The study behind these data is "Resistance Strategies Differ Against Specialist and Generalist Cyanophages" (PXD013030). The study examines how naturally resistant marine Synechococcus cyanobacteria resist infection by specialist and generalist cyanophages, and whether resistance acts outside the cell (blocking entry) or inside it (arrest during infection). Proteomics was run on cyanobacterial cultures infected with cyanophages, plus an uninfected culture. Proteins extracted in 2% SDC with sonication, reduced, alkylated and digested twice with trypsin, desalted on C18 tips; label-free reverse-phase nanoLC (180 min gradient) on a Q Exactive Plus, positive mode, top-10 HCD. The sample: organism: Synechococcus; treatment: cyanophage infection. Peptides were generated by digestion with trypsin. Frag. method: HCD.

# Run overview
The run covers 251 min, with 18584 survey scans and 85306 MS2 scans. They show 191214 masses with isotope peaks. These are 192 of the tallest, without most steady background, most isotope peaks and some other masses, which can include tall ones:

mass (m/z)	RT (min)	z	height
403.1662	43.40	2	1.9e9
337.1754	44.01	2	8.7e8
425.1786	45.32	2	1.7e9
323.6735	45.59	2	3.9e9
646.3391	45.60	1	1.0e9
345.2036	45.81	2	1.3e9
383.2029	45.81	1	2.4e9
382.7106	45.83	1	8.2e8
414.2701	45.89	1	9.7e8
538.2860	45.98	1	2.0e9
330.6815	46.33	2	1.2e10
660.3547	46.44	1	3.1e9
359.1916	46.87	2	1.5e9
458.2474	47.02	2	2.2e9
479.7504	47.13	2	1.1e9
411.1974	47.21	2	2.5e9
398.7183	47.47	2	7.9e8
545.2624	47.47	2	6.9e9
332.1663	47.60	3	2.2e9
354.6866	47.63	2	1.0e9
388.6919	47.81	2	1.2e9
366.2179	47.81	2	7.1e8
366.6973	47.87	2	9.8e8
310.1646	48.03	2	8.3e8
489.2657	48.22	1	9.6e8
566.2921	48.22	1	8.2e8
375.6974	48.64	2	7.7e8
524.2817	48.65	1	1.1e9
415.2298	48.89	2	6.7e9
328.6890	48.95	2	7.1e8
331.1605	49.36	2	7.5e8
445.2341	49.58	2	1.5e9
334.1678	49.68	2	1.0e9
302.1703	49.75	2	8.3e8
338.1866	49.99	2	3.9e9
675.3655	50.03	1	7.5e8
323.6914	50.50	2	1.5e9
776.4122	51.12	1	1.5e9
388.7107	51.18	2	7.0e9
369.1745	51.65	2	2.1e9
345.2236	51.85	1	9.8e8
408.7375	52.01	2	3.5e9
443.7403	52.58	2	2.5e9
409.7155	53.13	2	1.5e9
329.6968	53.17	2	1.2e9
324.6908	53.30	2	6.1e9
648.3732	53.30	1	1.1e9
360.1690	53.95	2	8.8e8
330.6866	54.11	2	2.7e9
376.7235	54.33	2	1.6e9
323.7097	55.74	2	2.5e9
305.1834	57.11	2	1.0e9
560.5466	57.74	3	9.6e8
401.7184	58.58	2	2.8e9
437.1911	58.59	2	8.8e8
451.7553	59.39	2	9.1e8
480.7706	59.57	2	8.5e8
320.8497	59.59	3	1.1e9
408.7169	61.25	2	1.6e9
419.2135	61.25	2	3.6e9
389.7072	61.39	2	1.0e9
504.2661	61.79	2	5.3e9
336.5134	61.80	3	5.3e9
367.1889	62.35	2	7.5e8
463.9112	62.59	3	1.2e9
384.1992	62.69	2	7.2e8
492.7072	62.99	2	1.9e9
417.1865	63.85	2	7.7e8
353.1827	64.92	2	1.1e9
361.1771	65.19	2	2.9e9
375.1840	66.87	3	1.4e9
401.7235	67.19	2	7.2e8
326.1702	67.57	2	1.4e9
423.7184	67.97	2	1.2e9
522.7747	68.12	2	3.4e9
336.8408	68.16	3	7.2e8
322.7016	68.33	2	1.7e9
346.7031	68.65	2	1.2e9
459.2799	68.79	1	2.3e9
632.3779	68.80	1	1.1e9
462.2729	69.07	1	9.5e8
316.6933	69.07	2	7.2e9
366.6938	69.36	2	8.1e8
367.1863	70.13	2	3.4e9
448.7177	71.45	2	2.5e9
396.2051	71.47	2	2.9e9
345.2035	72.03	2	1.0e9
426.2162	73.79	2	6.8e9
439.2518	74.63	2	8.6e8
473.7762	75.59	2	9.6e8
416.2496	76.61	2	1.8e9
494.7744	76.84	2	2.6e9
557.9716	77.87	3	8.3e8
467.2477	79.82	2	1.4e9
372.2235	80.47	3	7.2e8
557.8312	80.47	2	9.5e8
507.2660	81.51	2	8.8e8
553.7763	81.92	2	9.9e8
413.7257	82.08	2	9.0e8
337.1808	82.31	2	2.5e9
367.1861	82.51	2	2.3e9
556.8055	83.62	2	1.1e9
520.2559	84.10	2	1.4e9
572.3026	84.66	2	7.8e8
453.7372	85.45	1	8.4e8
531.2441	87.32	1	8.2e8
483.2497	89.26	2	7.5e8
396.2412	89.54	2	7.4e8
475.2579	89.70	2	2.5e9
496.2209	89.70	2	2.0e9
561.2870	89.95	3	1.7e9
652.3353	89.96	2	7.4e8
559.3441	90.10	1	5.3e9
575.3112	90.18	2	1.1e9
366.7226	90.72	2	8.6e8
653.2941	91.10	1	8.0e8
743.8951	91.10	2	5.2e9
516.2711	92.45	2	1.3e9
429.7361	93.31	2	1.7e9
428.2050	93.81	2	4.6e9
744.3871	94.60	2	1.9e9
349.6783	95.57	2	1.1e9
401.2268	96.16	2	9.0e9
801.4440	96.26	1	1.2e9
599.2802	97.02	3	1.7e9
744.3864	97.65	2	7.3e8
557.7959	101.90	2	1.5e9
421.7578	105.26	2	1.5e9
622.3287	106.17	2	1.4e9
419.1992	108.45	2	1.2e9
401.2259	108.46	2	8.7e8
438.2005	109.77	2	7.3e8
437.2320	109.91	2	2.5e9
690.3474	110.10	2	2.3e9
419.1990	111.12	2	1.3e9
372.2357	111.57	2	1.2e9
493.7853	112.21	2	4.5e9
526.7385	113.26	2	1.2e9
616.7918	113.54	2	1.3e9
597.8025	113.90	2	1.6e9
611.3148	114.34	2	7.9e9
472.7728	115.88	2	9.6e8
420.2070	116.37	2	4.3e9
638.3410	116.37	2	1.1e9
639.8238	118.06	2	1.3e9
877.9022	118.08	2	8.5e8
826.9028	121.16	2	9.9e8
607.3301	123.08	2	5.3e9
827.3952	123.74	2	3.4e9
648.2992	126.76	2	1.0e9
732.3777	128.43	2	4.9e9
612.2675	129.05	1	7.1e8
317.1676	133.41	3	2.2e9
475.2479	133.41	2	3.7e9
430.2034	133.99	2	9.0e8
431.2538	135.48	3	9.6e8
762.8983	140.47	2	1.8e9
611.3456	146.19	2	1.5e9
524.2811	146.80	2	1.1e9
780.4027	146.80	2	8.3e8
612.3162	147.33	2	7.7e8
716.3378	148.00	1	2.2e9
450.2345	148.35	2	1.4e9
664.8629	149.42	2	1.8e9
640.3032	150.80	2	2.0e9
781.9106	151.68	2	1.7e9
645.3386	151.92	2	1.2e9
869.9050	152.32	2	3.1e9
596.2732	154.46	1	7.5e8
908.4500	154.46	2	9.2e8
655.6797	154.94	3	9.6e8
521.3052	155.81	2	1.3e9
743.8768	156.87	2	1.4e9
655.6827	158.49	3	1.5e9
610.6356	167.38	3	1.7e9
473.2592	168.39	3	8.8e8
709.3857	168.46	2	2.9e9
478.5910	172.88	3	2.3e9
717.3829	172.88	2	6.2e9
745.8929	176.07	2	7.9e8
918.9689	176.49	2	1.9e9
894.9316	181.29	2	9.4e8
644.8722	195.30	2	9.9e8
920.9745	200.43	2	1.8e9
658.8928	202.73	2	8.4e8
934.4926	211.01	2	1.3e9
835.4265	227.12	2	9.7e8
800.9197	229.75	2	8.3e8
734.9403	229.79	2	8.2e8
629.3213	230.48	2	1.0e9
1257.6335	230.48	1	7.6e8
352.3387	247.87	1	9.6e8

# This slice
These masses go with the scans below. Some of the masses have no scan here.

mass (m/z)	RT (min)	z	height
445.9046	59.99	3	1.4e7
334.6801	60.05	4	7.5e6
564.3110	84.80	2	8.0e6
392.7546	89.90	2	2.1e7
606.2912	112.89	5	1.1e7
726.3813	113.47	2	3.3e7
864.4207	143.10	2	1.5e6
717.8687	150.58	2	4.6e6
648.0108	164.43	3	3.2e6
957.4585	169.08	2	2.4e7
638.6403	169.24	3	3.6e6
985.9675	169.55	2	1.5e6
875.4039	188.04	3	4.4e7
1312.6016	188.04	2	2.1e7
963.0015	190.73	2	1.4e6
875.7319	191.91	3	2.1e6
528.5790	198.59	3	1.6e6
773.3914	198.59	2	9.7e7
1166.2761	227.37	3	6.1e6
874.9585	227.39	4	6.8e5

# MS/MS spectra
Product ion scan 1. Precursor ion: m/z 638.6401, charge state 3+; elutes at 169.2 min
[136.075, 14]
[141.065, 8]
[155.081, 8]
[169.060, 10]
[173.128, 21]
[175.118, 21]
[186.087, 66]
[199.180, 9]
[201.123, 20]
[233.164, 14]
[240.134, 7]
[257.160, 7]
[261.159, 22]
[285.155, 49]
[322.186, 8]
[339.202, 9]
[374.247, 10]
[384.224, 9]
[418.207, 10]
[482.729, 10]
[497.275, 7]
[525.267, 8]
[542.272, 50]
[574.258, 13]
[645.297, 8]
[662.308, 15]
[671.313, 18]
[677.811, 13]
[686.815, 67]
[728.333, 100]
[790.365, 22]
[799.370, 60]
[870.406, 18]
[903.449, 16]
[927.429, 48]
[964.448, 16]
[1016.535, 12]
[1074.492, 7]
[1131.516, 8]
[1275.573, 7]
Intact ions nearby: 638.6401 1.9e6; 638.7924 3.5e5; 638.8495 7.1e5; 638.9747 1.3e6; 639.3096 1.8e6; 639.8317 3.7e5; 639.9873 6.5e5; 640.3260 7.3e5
Peak identities:
- 136.075: immonium Y
- 155.081: int PG
- 169.060: b2-NH3
- 175.118: y1
- 186.087: b2
- 257.160: a3
- 285.155: b3
- 322.186: y2
- 384.224: b4
- 525.267: b6-NH3
- 542.272: y4
- 671.313: y5
- 677.811: y14-H2O++
- 686.815: y14++
- 728.333: y6
- 799.370: y7
- 870.406: y8
- 927.429: y9
- 1074.492: y10
- 1131.516: y11
- 1275.573: y13
Top hit: ANVVGTPGSGFGAAGEGYFR
Reliability: almost certain

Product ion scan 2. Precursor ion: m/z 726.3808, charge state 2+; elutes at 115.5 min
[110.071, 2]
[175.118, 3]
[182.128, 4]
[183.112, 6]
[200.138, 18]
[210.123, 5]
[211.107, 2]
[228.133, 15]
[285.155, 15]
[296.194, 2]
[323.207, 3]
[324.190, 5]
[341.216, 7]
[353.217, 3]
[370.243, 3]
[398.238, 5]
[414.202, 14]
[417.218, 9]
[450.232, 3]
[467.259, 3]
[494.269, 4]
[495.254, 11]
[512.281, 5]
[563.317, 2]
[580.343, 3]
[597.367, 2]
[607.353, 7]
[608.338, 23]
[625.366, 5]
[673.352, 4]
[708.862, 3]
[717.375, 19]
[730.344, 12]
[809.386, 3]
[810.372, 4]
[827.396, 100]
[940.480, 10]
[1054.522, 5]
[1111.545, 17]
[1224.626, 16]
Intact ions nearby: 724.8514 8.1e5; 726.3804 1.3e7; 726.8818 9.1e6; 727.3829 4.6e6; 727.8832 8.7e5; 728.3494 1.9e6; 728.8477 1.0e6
Peak identities:
- 175.118: y1
- 200.138: a2
- 210.123: b2-H2O
- 211.107: b2-NH3
- 228.133: b2
- 285.155: int LGN
- 323.207: b3-H2O
- 324.190: b3-NH3
- 341.216: b3
- 370.243: a4
- 398.238: b4
- 414.202: y7++
- 417.218: y3
- 494.269: b5-H2O
- 495.254: b5-NH3
- 512.281: b5
- 597.367: a6
- 607.353: b6-H2O
- 608.338: b6-NH3
- 625.366: b6
- 717.375: parent-H2O++
- 730.344: y6
- 809.386: y7-H2O
- 810.372: y7-NH3
- 827.396: y7
- 940.480: y8
- 1054.522: y9
- 1111.545: y10
- 1224.626: y11
Top hit: QVLGNLPPTDNQR
Reliability: almost certain

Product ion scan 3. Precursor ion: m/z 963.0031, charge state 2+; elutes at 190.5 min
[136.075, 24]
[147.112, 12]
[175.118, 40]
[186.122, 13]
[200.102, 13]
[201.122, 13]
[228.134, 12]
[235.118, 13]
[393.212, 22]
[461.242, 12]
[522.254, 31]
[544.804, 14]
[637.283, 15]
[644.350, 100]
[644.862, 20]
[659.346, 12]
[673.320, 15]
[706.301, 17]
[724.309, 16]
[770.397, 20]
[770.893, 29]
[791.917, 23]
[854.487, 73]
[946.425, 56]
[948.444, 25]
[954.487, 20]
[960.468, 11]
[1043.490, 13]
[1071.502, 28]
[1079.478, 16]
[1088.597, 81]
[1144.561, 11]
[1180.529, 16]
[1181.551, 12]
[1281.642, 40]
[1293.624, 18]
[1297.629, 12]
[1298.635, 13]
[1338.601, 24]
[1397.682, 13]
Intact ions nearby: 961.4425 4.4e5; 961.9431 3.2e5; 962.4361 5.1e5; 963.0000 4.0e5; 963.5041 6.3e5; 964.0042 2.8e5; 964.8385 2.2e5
Peak identities:
- 175.118: y1
- 201.122: int SL
- 235.118: int PH
- 393.212: b4
- 522.254: b5
- 544.804: y10++
- 637.283: b6
- 644.350: y6
- 644.862: y12++
- 706.301: b7-H2O
- 724.309: b7
- 854.487: y8
- 954.487: parent-NH3++
- 1071.502: b10
- 1088.597: y10
- 1281.642: b12
Top hit: (-17.03)-QPLAEDSLPHPLPPAGFR
Reliability: highly likely

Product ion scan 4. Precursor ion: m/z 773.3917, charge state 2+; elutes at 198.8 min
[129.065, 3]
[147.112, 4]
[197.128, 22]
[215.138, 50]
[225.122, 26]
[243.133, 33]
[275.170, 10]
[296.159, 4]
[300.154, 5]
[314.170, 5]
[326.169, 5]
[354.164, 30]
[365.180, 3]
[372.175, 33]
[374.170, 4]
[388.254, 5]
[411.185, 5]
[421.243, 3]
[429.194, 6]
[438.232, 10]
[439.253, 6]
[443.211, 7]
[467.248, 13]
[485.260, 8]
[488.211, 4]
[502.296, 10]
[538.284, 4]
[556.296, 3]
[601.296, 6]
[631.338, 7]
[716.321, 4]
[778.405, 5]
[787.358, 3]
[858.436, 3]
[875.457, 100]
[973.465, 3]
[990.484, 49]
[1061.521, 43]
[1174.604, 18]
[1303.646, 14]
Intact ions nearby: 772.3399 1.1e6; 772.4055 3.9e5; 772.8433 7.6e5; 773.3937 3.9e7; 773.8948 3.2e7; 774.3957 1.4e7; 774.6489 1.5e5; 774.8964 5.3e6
Peak identities:
- 129.065: int GA
- 147.112: y1
- 215.138: a2
- 225.122: b2-H2O
- 243.133: b2
- 275.170: y3
- 296.159: int ELA-H2O
- 300.154: int LAD
- 314.170: int ELA
- 354.164: b3-H2O
- 372.175: b3
- 374.170: int PFE
- 388.254: y4
- 429.194: int ELAD
- 438.232: y8++
- 467.248: b4-H2O
- 485.260: b4
- 488.211: int PFEN
- 502.296: y5
- 538.284: b5-H2O
- 556.296: b5
- 601.296: int PFENI
- 631.338: y6
- 778.405: y7
- 858.436: y8-NH3
- 875.457: y8
- 973.465: y9-NH3
- 990.484: y9
- 1061.521: y10
- 1174.604: y11
- 1303.646: y12
Top hit: EIELADPFENIGAK
Reliability: almost certain

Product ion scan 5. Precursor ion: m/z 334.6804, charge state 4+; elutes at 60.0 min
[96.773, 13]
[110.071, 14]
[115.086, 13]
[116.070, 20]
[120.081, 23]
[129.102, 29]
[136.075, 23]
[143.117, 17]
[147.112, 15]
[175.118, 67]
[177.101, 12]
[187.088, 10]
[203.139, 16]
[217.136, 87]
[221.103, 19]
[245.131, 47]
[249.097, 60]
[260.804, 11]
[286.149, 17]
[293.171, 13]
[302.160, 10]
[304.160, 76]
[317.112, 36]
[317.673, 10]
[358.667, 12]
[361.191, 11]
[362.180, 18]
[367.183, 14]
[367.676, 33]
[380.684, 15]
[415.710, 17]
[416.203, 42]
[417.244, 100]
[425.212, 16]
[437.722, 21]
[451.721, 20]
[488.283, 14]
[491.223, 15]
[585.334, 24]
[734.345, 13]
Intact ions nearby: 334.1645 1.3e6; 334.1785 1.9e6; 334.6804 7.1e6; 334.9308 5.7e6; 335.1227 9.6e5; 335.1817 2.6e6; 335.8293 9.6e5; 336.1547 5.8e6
Peak identities:
- 110.071: immonium H
- 175.118: y1
- 249.097: b2-NH3
- 286.149: y2-H2O
- 293.171: y5++
- 304.160: y2
- 362.180: b3-NH3
- 367.183: b6-H2O++
- 367.676: b6-NH3++
- 415.710: b7-H2O++
- 416.203: b7-NH3++
- 417.244: y3
- 451.721: b8-NH3++
- 488.283: y4
- 491.223: b4-NH3
- 585.334: y5
- 734.345: b6-NH3
Top hit: QHIEKDPALER
Reliability: almost certain

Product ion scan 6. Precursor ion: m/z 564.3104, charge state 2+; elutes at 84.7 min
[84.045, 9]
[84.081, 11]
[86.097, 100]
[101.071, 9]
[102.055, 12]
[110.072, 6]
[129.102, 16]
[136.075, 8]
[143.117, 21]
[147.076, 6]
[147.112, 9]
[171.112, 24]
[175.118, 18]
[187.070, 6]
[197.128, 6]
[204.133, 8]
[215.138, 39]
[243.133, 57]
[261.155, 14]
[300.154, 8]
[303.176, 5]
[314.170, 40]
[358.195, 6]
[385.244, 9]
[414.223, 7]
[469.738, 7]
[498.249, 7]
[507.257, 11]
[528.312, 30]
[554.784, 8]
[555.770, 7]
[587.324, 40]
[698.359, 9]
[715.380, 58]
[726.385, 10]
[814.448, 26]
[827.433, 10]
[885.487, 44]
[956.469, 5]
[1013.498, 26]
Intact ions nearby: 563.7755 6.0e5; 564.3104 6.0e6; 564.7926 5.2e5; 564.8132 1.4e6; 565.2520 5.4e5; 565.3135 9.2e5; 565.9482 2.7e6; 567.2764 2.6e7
Peak identities:
- 84.045: immonium E-H2O
- 86.097: immonium L/I
- 101.071: immonium Q
- 102.055: immonium E
- 143.117: int AV-CO
- 171.112: int AV
- 175.118: y1
- 215.138: a2
- 243.133: b2
- 300.154: int EAV
- 303.176: y2
- 314.170: b3
- 358.195: y6++
- 587.324: y5
- 698.359: y6-NH3
- 715.380: y6
- 814.448: y7
- 885.487: y8
Top hit: LEAVQGNIQR
Reliability: almost certain

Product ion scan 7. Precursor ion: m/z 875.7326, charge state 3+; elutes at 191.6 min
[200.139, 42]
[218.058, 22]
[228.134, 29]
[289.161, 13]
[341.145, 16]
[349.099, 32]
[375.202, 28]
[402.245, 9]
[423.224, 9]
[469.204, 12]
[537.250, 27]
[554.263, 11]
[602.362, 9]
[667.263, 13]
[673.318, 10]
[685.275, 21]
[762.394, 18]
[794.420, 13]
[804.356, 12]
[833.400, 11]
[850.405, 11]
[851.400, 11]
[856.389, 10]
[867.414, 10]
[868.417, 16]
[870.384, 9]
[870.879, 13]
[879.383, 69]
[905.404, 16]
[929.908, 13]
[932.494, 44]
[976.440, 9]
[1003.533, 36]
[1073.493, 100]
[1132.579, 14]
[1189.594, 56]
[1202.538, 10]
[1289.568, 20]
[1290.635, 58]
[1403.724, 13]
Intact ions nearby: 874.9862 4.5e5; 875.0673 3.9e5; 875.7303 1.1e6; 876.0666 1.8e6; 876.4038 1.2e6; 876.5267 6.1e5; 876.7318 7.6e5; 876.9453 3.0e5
Peak identities:
- 200.139: a2
- 228.134: b2
- 341.145: int PN(+0.98)Q
- 375.202: b3
- 423.224: y3
- 469.204: int FYTG
- 537.250: y9++
- 554.263: y4
- 685.275: int PN(+0.98)QQSE
- 804.356: y6
- 850.405: b8-H2O
- 868.417: b8
- 870.384: y15-H2O++
- 870.879: y15-NH3++
- 879.383: y15++
- 905.404: y7
- 929.908: y16++
- 976.440: y8
- 1073.493: y9
- 1202.538: y10
- 1289.568: y11
Top hit: NIFYTGATPN(+0.98)QQSEPATSYMFEK
Reliability: more likely than not
Next best: NIFYTGATPNQ(+0.98)QSEPATSYMFEK (less likely); NIFYTGATPNQQ(+0.98)SEPATSYMFEK (less likely)

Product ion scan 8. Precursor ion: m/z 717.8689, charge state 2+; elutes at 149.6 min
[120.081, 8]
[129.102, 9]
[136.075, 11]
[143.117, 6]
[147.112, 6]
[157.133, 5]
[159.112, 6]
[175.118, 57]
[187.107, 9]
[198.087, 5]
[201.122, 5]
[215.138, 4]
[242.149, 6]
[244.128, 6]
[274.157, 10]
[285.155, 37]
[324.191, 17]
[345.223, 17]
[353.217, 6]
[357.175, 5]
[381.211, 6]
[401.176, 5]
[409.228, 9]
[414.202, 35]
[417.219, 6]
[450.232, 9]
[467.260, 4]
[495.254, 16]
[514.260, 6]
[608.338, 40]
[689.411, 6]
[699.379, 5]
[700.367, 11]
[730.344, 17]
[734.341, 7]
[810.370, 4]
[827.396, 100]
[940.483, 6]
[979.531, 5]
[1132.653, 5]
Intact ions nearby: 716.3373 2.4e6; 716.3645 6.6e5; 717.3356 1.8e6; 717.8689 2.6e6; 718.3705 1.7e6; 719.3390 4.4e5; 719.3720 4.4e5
Against scan 2, this peptide measures about 17.02 Da lighter. Recurring here: that scan's y1, y3, y6, y7, y7++ and y8. Shifted by that mass: scan 2's b3 to 324.191, b4 to 381.211, b5 to 495.254, b6 to 608.338.
Peak identities:
- 175.118: y1
- 285.155: int LGN
- 324.191: b3
- 353.217: a4
- 381.211: b4
- 414.202: y7++
- 417.219: y3
- 467.260: a5
- 495.254: b5
- 608.338: b6
- 730.344: y6
- 810.370: y7-NH3
- 827.396: y7
- 940.483: y8
Top hit: (-17.03)-QVLGNLPPTDNQR
Reliability: almost certain

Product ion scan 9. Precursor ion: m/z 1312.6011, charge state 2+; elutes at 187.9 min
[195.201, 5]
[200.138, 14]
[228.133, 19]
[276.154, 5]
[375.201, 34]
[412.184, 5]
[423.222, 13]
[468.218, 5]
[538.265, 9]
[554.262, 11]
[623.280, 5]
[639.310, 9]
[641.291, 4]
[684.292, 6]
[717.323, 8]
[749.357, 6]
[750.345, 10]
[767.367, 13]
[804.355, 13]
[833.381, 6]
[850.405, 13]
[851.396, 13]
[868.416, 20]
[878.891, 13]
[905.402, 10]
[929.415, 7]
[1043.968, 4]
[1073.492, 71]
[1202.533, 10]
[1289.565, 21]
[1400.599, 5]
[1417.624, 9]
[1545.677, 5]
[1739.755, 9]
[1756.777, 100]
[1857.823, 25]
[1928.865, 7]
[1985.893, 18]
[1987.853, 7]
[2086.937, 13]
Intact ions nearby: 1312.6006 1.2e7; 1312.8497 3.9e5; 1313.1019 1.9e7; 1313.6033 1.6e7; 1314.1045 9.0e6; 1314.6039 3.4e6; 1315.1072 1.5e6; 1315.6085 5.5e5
Peak identities:
- 200.138: a2
- 228.133: b2
- 276.154: y2
- 375.201: b3
- 412.184: int FYT
- 423.222: y3
- 468.218: int PNQQ
- 538.265: b4
- 554.262: y4
- 639.310: b5
- 684.292: int PNQQSE
- 717.323: y5
- 749.357: b7-H2O
- 750.345: b7-NH3
- 767.367: b7
- 804.355: y6
- 850.405: b8-H2O
- 851.396: b8-NH3
- 868.416: b8
- 878.891: y15++
- 905.402: y7
- 929.415: y16++
- 1043.968: y19++
- 1073.492: y9
- 1202.533: y10
- 1289.565: y11
- 1400.599: y12-NH3
- 1417.624: y12
- 1545.677: y13
- 1739.755: y15-NH3
- 1756.777: y15
- 1857.823: y16
- 1928.865: y17
- 1985.893: y18
- 2086.937: y19
Top hit: NIFYTGATPNQQSEPATSYMFEK
Reliability: almost certain

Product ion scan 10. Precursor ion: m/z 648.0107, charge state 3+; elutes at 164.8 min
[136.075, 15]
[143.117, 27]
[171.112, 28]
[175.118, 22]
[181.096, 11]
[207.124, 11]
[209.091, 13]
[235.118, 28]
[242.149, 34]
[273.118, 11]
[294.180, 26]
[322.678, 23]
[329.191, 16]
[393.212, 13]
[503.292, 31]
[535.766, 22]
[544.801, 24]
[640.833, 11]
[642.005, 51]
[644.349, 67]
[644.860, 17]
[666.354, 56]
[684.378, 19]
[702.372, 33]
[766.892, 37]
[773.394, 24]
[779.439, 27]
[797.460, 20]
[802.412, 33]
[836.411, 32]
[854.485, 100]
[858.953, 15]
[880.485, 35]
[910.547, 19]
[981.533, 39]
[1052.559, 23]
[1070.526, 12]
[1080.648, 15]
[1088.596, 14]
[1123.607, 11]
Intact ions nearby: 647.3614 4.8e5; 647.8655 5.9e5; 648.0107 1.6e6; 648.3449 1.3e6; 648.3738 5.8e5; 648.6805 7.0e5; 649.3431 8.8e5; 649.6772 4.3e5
Against scan 3, the neutral mass is about 17.02 Da heavier. Shared peaks include that scan's y1, y6, y8, y10, y10++ and y12++.
Peak identities:
- 175.118: y1
- 207.124: int PH-CO
- 209.091: b2-NH3
- 235.118: int PH
- 322.678: y6++
- 393.212: b4-NH3
- 535.766: b10-H2O++
- 544.801: y10++
- 640.833: b12-H2O++
- 642.005: parent-H2O+++
- 644.349: y6
- 644.860: y12++
- 702.372: y13++
- 766.892: y14++
- 802.412: y15++
- 836.411: b8-H2O
- 854.485: y8
- 858.953: y16++
- 1070.526: b10-H2O
- 1088.596: y10
Top hit: QPLAEDSLPHPLPPAGFR
Reliability: almost certain

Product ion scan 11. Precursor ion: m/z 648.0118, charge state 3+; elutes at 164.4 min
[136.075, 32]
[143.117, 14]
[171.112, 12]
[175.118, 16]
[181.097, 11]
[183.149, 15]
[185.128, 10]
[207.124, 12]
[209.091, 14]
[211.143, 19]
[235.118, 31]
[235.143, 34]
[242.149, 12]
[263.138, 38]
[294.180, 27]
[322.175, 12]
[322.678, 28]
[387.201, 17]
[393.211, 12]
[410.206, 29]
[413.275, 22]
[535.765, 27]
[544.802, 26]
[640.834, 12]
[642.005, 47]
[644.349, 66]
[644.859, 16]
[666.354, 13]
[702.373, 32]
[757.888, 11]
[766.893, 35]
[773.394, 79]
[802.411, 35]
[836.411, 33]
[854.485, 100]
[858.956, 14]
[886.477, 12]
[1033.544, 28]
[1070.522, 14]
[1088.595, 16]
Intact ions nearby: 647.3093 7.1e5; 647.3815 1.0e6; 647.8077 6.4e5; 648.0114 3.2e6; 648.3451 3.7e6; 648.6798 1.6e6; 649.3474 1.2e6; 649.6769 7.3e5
The same precursor as scan 10 and at about the same time. Recurring here: scan 10's y8, y10, y10++, y12++, y13++, y14++, y15++ and y16++.
Peak identities:
- 175.118: y1
- 183.149: int PL-CO
- 185.128: int LA
- 207.124: int PH-CO
- 209.091: b2-NH3
- 211.143: int PL
- 235.118: int PH
- 322.175: b3-NH3
- 322.678: y6++
- 393.211: b4-NH3
- 535.765: b10-H2O++
- 544.802: y10++
- 640.834: b12-H2O++
- 642.005: parent-H2O+++
- 644.349: y6
- 644.859: y12++
- 702.373: y13++
- 757.888: y14-H2O++
- 766.893: y14++
- 802.411: y15++
- 836.411: b8-H2O
- 854.485: y8
- 858.956: y16++
- 1070.522: b10-H2O
- 1088.595: y10
Top hit: QPLAEDSLPHPLPPAGFR
Reliability: almost certain

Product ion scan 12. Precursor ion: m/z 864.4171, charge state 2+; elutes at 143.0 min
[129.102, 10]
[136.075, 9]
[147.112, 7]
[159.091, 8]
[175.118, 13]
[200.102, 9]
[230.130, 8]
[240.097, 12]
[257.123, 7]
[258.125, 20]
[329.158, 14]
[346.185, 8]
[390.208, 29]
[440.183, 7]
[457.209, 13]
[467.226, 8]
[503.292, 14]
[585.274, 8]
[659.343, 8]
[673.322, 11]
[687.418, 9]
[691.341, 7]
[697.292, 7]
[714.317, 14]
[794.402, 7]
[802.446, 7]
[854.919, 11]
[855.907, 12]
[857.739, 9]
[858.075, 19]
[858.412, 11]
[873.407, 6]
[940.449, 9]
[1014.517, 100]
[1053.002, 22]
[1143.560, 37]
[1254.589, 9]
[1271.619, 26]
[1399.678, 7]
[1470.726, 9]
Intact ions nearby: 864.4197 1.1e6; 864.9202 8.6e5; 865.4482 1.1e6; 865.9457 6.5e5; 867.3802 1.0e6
Peak identities:
- 159.091: immonium W
- 175.118: y1
- 200.102: int AQ
- 230.130: a2
- 257.123: int QQ
- 258.125: b2
- 329.158: b3
- 390.208: y3
- 503.292: y4
- 585.274: b5
- 687.418: y6
- 691.341: y12-H2O++
- 697.292: b6-NH3
- 714.317: b6
- 802.446: y7
- 855.907: parent-NH3++
- 1014.517: y9
- 1143.560: y10
- 1254.589: y11-NH3
- 1271.619: y11
- 1399.678: y12
- 1470.726: y13
Top hit: WAAQQEPDDALITNR
Reliability: almost certain

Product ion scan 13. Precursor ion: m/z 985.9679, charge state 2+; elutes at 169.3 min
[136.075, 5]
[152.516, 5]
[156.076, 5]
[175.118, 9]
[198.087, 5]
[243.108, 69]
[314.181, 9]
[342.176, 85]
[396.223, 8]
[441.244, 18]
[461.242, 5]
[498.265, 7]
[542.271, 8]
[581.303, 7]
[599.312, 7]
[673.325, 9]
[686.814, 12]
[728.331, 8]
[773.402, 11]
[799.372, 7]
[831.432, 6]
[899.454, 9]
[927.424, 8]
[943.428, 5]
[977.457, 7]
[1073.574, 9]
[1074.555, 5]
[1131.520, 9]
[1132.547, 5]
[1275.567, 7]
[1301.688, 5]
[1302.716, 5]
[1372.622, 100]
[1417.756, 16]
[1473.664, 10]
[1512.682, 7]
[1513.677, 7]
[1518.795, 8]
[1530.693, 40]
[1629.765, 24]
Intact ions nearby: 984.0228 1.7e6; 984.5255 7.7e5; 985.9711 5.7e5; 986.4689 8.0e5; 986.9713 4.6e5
Compared with scan 1, this peptide measures about 57.02 Da heavier. Shared peaks include scan 1's y1, y4, y6, y7, y9, y11, y13 and y14++. Shifted by that mass: scan 1's b2 to 243.108, b3 to 342.176, b4 to 441.244.
Peak identities:
- 136.075: immonium Y
- 175.118: y1
- 243.108: b2
- 314.181: a3
- 342.176: b3
- 441.244: b4
- 498.265: b5
- 542.271: y4
- 581.303: b6-H2O
- 599.312: b6
- 686.814: y14++
- 728.331: y6
- 799.372: y7
- 927.424: y9
- 977.457: parent-NH3++
- 1131.520: y11
- 1275.567: y13
- 1372.622: y14
- 1473.664: y15
- 1512.682: y16-H2O
- 1513.677: y16-NH3
- 1530.693: y16
- 1629.765: y17
Top hit: (+57.02)-ANVVGTPGSGFGAAGEGYFR
Reliability: more likely than not

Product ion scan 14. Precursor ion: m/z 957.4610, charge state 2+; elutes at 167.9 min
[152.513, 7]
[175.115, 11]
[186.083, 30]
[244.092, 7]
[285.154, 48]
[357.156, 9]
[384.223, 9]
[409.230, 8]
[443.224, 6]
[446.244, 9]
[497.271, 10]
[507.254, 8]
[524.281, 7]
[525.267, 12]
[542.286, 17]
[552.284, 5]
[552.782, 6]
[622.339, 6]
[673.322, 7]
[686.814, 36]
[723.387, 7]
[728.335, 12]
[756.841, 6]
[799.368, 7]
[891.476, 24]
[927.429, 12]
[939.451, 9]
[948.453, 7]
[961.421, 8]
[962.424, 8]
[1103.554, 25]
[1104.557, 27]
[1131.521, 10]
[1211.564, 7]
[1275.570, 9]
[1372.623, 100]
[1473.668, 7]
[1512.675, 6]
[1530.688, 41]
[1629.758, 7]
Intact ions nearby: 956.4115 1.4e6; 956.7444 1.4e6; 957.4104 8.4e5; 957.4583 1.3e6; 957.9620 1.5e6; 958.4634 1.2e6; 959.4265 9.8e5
The same neutral mass as scan 1, in a different charge state. Recurring here: scan 1's b3, b4, y6, y7, y9, y11, y13 and y14++.
Peak identities:
- 244.092: int GEG
- 285.154: b3
- 384.223: b4
- 524.281: b6-H2O
- 525.267: b6-NH3
- 542.286: b6
- 686.814: y14++
- 728.335: y6
- 756.841: y16-H2O++
- 799.368: y7
- 927.429: y9
- 948.453: parent-H2O++
- 1131.521: y11
- 1275.570: y13
- 1473.668: y15
- 1512.675: y16-H2O
- 1530.688: y16
- 1629.758: y17
Top hit: ANVVGTPGSGFGAAGEGYFR
Reliability: almost certain

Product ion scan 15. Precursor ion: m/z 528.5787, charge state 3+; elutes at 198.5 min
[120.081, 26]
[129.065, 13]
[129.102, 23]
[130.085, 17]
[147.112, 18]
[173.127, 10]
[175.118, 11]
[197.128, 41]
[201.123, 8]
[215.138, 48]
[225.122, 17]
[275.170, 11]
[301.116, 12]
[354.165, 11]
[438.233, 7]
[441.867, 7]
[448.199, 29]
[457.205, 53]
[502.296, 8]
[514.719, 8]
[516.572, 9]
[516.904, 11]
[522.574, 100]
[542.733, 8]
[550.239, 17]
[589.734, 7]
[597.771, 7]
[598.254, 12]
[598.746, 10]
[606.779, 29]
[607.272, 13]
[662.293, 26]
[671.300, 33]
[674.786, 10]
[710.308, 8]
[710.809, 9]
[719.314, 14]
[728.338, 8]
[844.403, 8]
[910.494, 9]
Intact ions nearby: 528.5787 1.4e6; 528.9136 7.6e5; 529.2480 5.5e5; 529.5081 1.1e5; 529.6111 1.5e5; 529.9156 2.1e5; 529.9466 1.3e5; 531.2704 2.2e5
Against scan 4, the neutral mass is about 37.95 Da heavier. The peaks in common include scan 4's y1, y3, y5 and y8++.
Peak identities:
- 120.081: immonium F
- 129.065: int GA
- 129.102: y1-H2O
- 130.085: y1-NH3
- 147.112: y1
- 201.123: y2-NH3
- 215.138: a2
- 225.122: b2-H2O
- 275.170: y3
- 354.165: b3-H2O
- 438.233: y8++
- 502.296: y5
- 514.719: y9++
- 522.574: parent-H2O+++
- 550.239: y10++
- 597.771: y11-H2O++
- 606.779: y11++
- 662.293: y12-H2O++
- 671.300: y12++
Top hit: EIELADPFENIGAK and a calcium ion in place of two protons (+37.947 Da), position not fixed by the fragments
Reliability: highly likely

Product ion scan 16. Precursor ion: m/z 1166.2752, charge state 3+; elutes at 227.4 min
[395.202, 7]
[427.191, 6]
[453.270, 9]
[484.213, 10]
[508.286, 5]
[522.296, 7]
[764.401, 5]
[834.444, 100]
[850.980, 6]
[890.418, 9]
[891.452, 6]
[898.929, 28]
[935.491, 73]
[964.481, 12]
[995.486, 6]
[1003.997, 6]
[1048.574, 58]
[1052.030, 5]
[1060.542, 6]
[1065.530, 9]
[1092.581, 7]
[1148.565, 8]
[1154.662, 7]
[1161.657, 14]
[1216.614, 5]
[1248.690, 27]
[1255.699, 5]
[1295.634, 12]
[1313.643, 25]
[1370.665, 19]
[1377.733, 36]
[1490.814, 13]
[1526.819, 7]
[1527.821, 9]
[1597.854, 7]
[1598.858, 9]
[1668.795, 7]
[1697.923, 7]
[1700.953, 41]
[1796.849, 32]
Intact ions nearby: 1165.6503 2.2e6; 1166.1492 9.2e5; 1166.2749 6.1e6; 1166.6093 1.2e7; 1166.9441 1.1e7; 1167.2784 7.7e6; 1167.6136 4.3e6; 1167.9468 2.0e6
Peak identities:
- 395.202: y3
- 427.191: int PSNQ
- 453.270: int PLIE
- 508.286: y4
- 522.296: b5
- 764.401: b8
- 834.444: y7
- 850.980: y15++
- 890.418: b18-NH3++
- 898.929: b18++
- 935.491: y8
- 964.481: b10
- 995.486: b20-NH3++
- 1003.997: b20++
- 1048.574: y9
- 1052.030: b21-NH3++
- 1060.542: b21++
- 1065.530: b11
- 1092.581: y20++
- 1148.565: b12-H2O
- 1161.657: y10
- 1216.614: b24-NH3++
- 1248.690: y11
- 1295.634: b13-H2O
- 1313.643: b13
- 1370.665: b14
- 1377.733: y12
- 1490.814: y13
- 1668.795: b17
- 1700.953: y15
- 1796.849: b18
Top hit: VLTHAGANAETTFGPSNQPLIESLLTPTQLYGR
Reliability: almost certain

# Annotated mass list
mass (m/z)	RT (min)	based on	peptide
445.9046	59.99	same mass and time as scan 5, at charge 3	QHIEKDPALER
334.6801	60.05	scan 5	QHIEKDPALER
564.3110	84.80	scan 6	LEAVQGNIQR
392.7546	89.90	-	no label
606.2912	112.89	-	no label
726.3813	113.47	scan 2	QVLGNLPPTDNQR
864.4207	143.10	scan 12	WAAQQEPDDALITNR
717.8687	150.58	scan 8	(-17.03)-QVLGNLPPTDNQR
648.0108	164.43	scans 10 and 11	QPLAEDSLPHPLPPAGFR
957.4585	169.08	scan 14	ANVVGTPGSGFGAAGEGYFR
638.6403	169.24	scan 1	ANVVGTPGSGFGAAGEGYFR
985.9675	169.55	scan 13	(+57.02)-ANVVGTPGSGFGAAGEGYFR (uncertain)
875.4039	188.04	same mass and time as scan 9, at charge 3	NIFYTGATPNQQSEPATSYMFEK
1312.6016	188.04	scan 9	NIFYTGATPNQQSEPATSYMFEK
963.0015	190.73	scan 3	(-17.03)-QPLAEDSLPHPLPPAGFR
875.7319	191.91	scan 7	NIFYTGATPN(+0.98)QQSEPATSYMFEK (site uncertain)
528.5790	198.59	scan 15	EIELADPFENIGAK, carrying a calcium ion in place of two protons (+37.947 Da) at an undetermined site
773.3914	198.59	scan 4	EIELADPFENIGAK
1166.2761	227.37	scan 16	VLTHAGANAETTFGPSNQPLIESLLTPTQLYGR
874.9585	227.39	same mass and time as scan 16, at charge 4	VLTHAGANAETTFGPSNQPLIESLLTPTQLYGR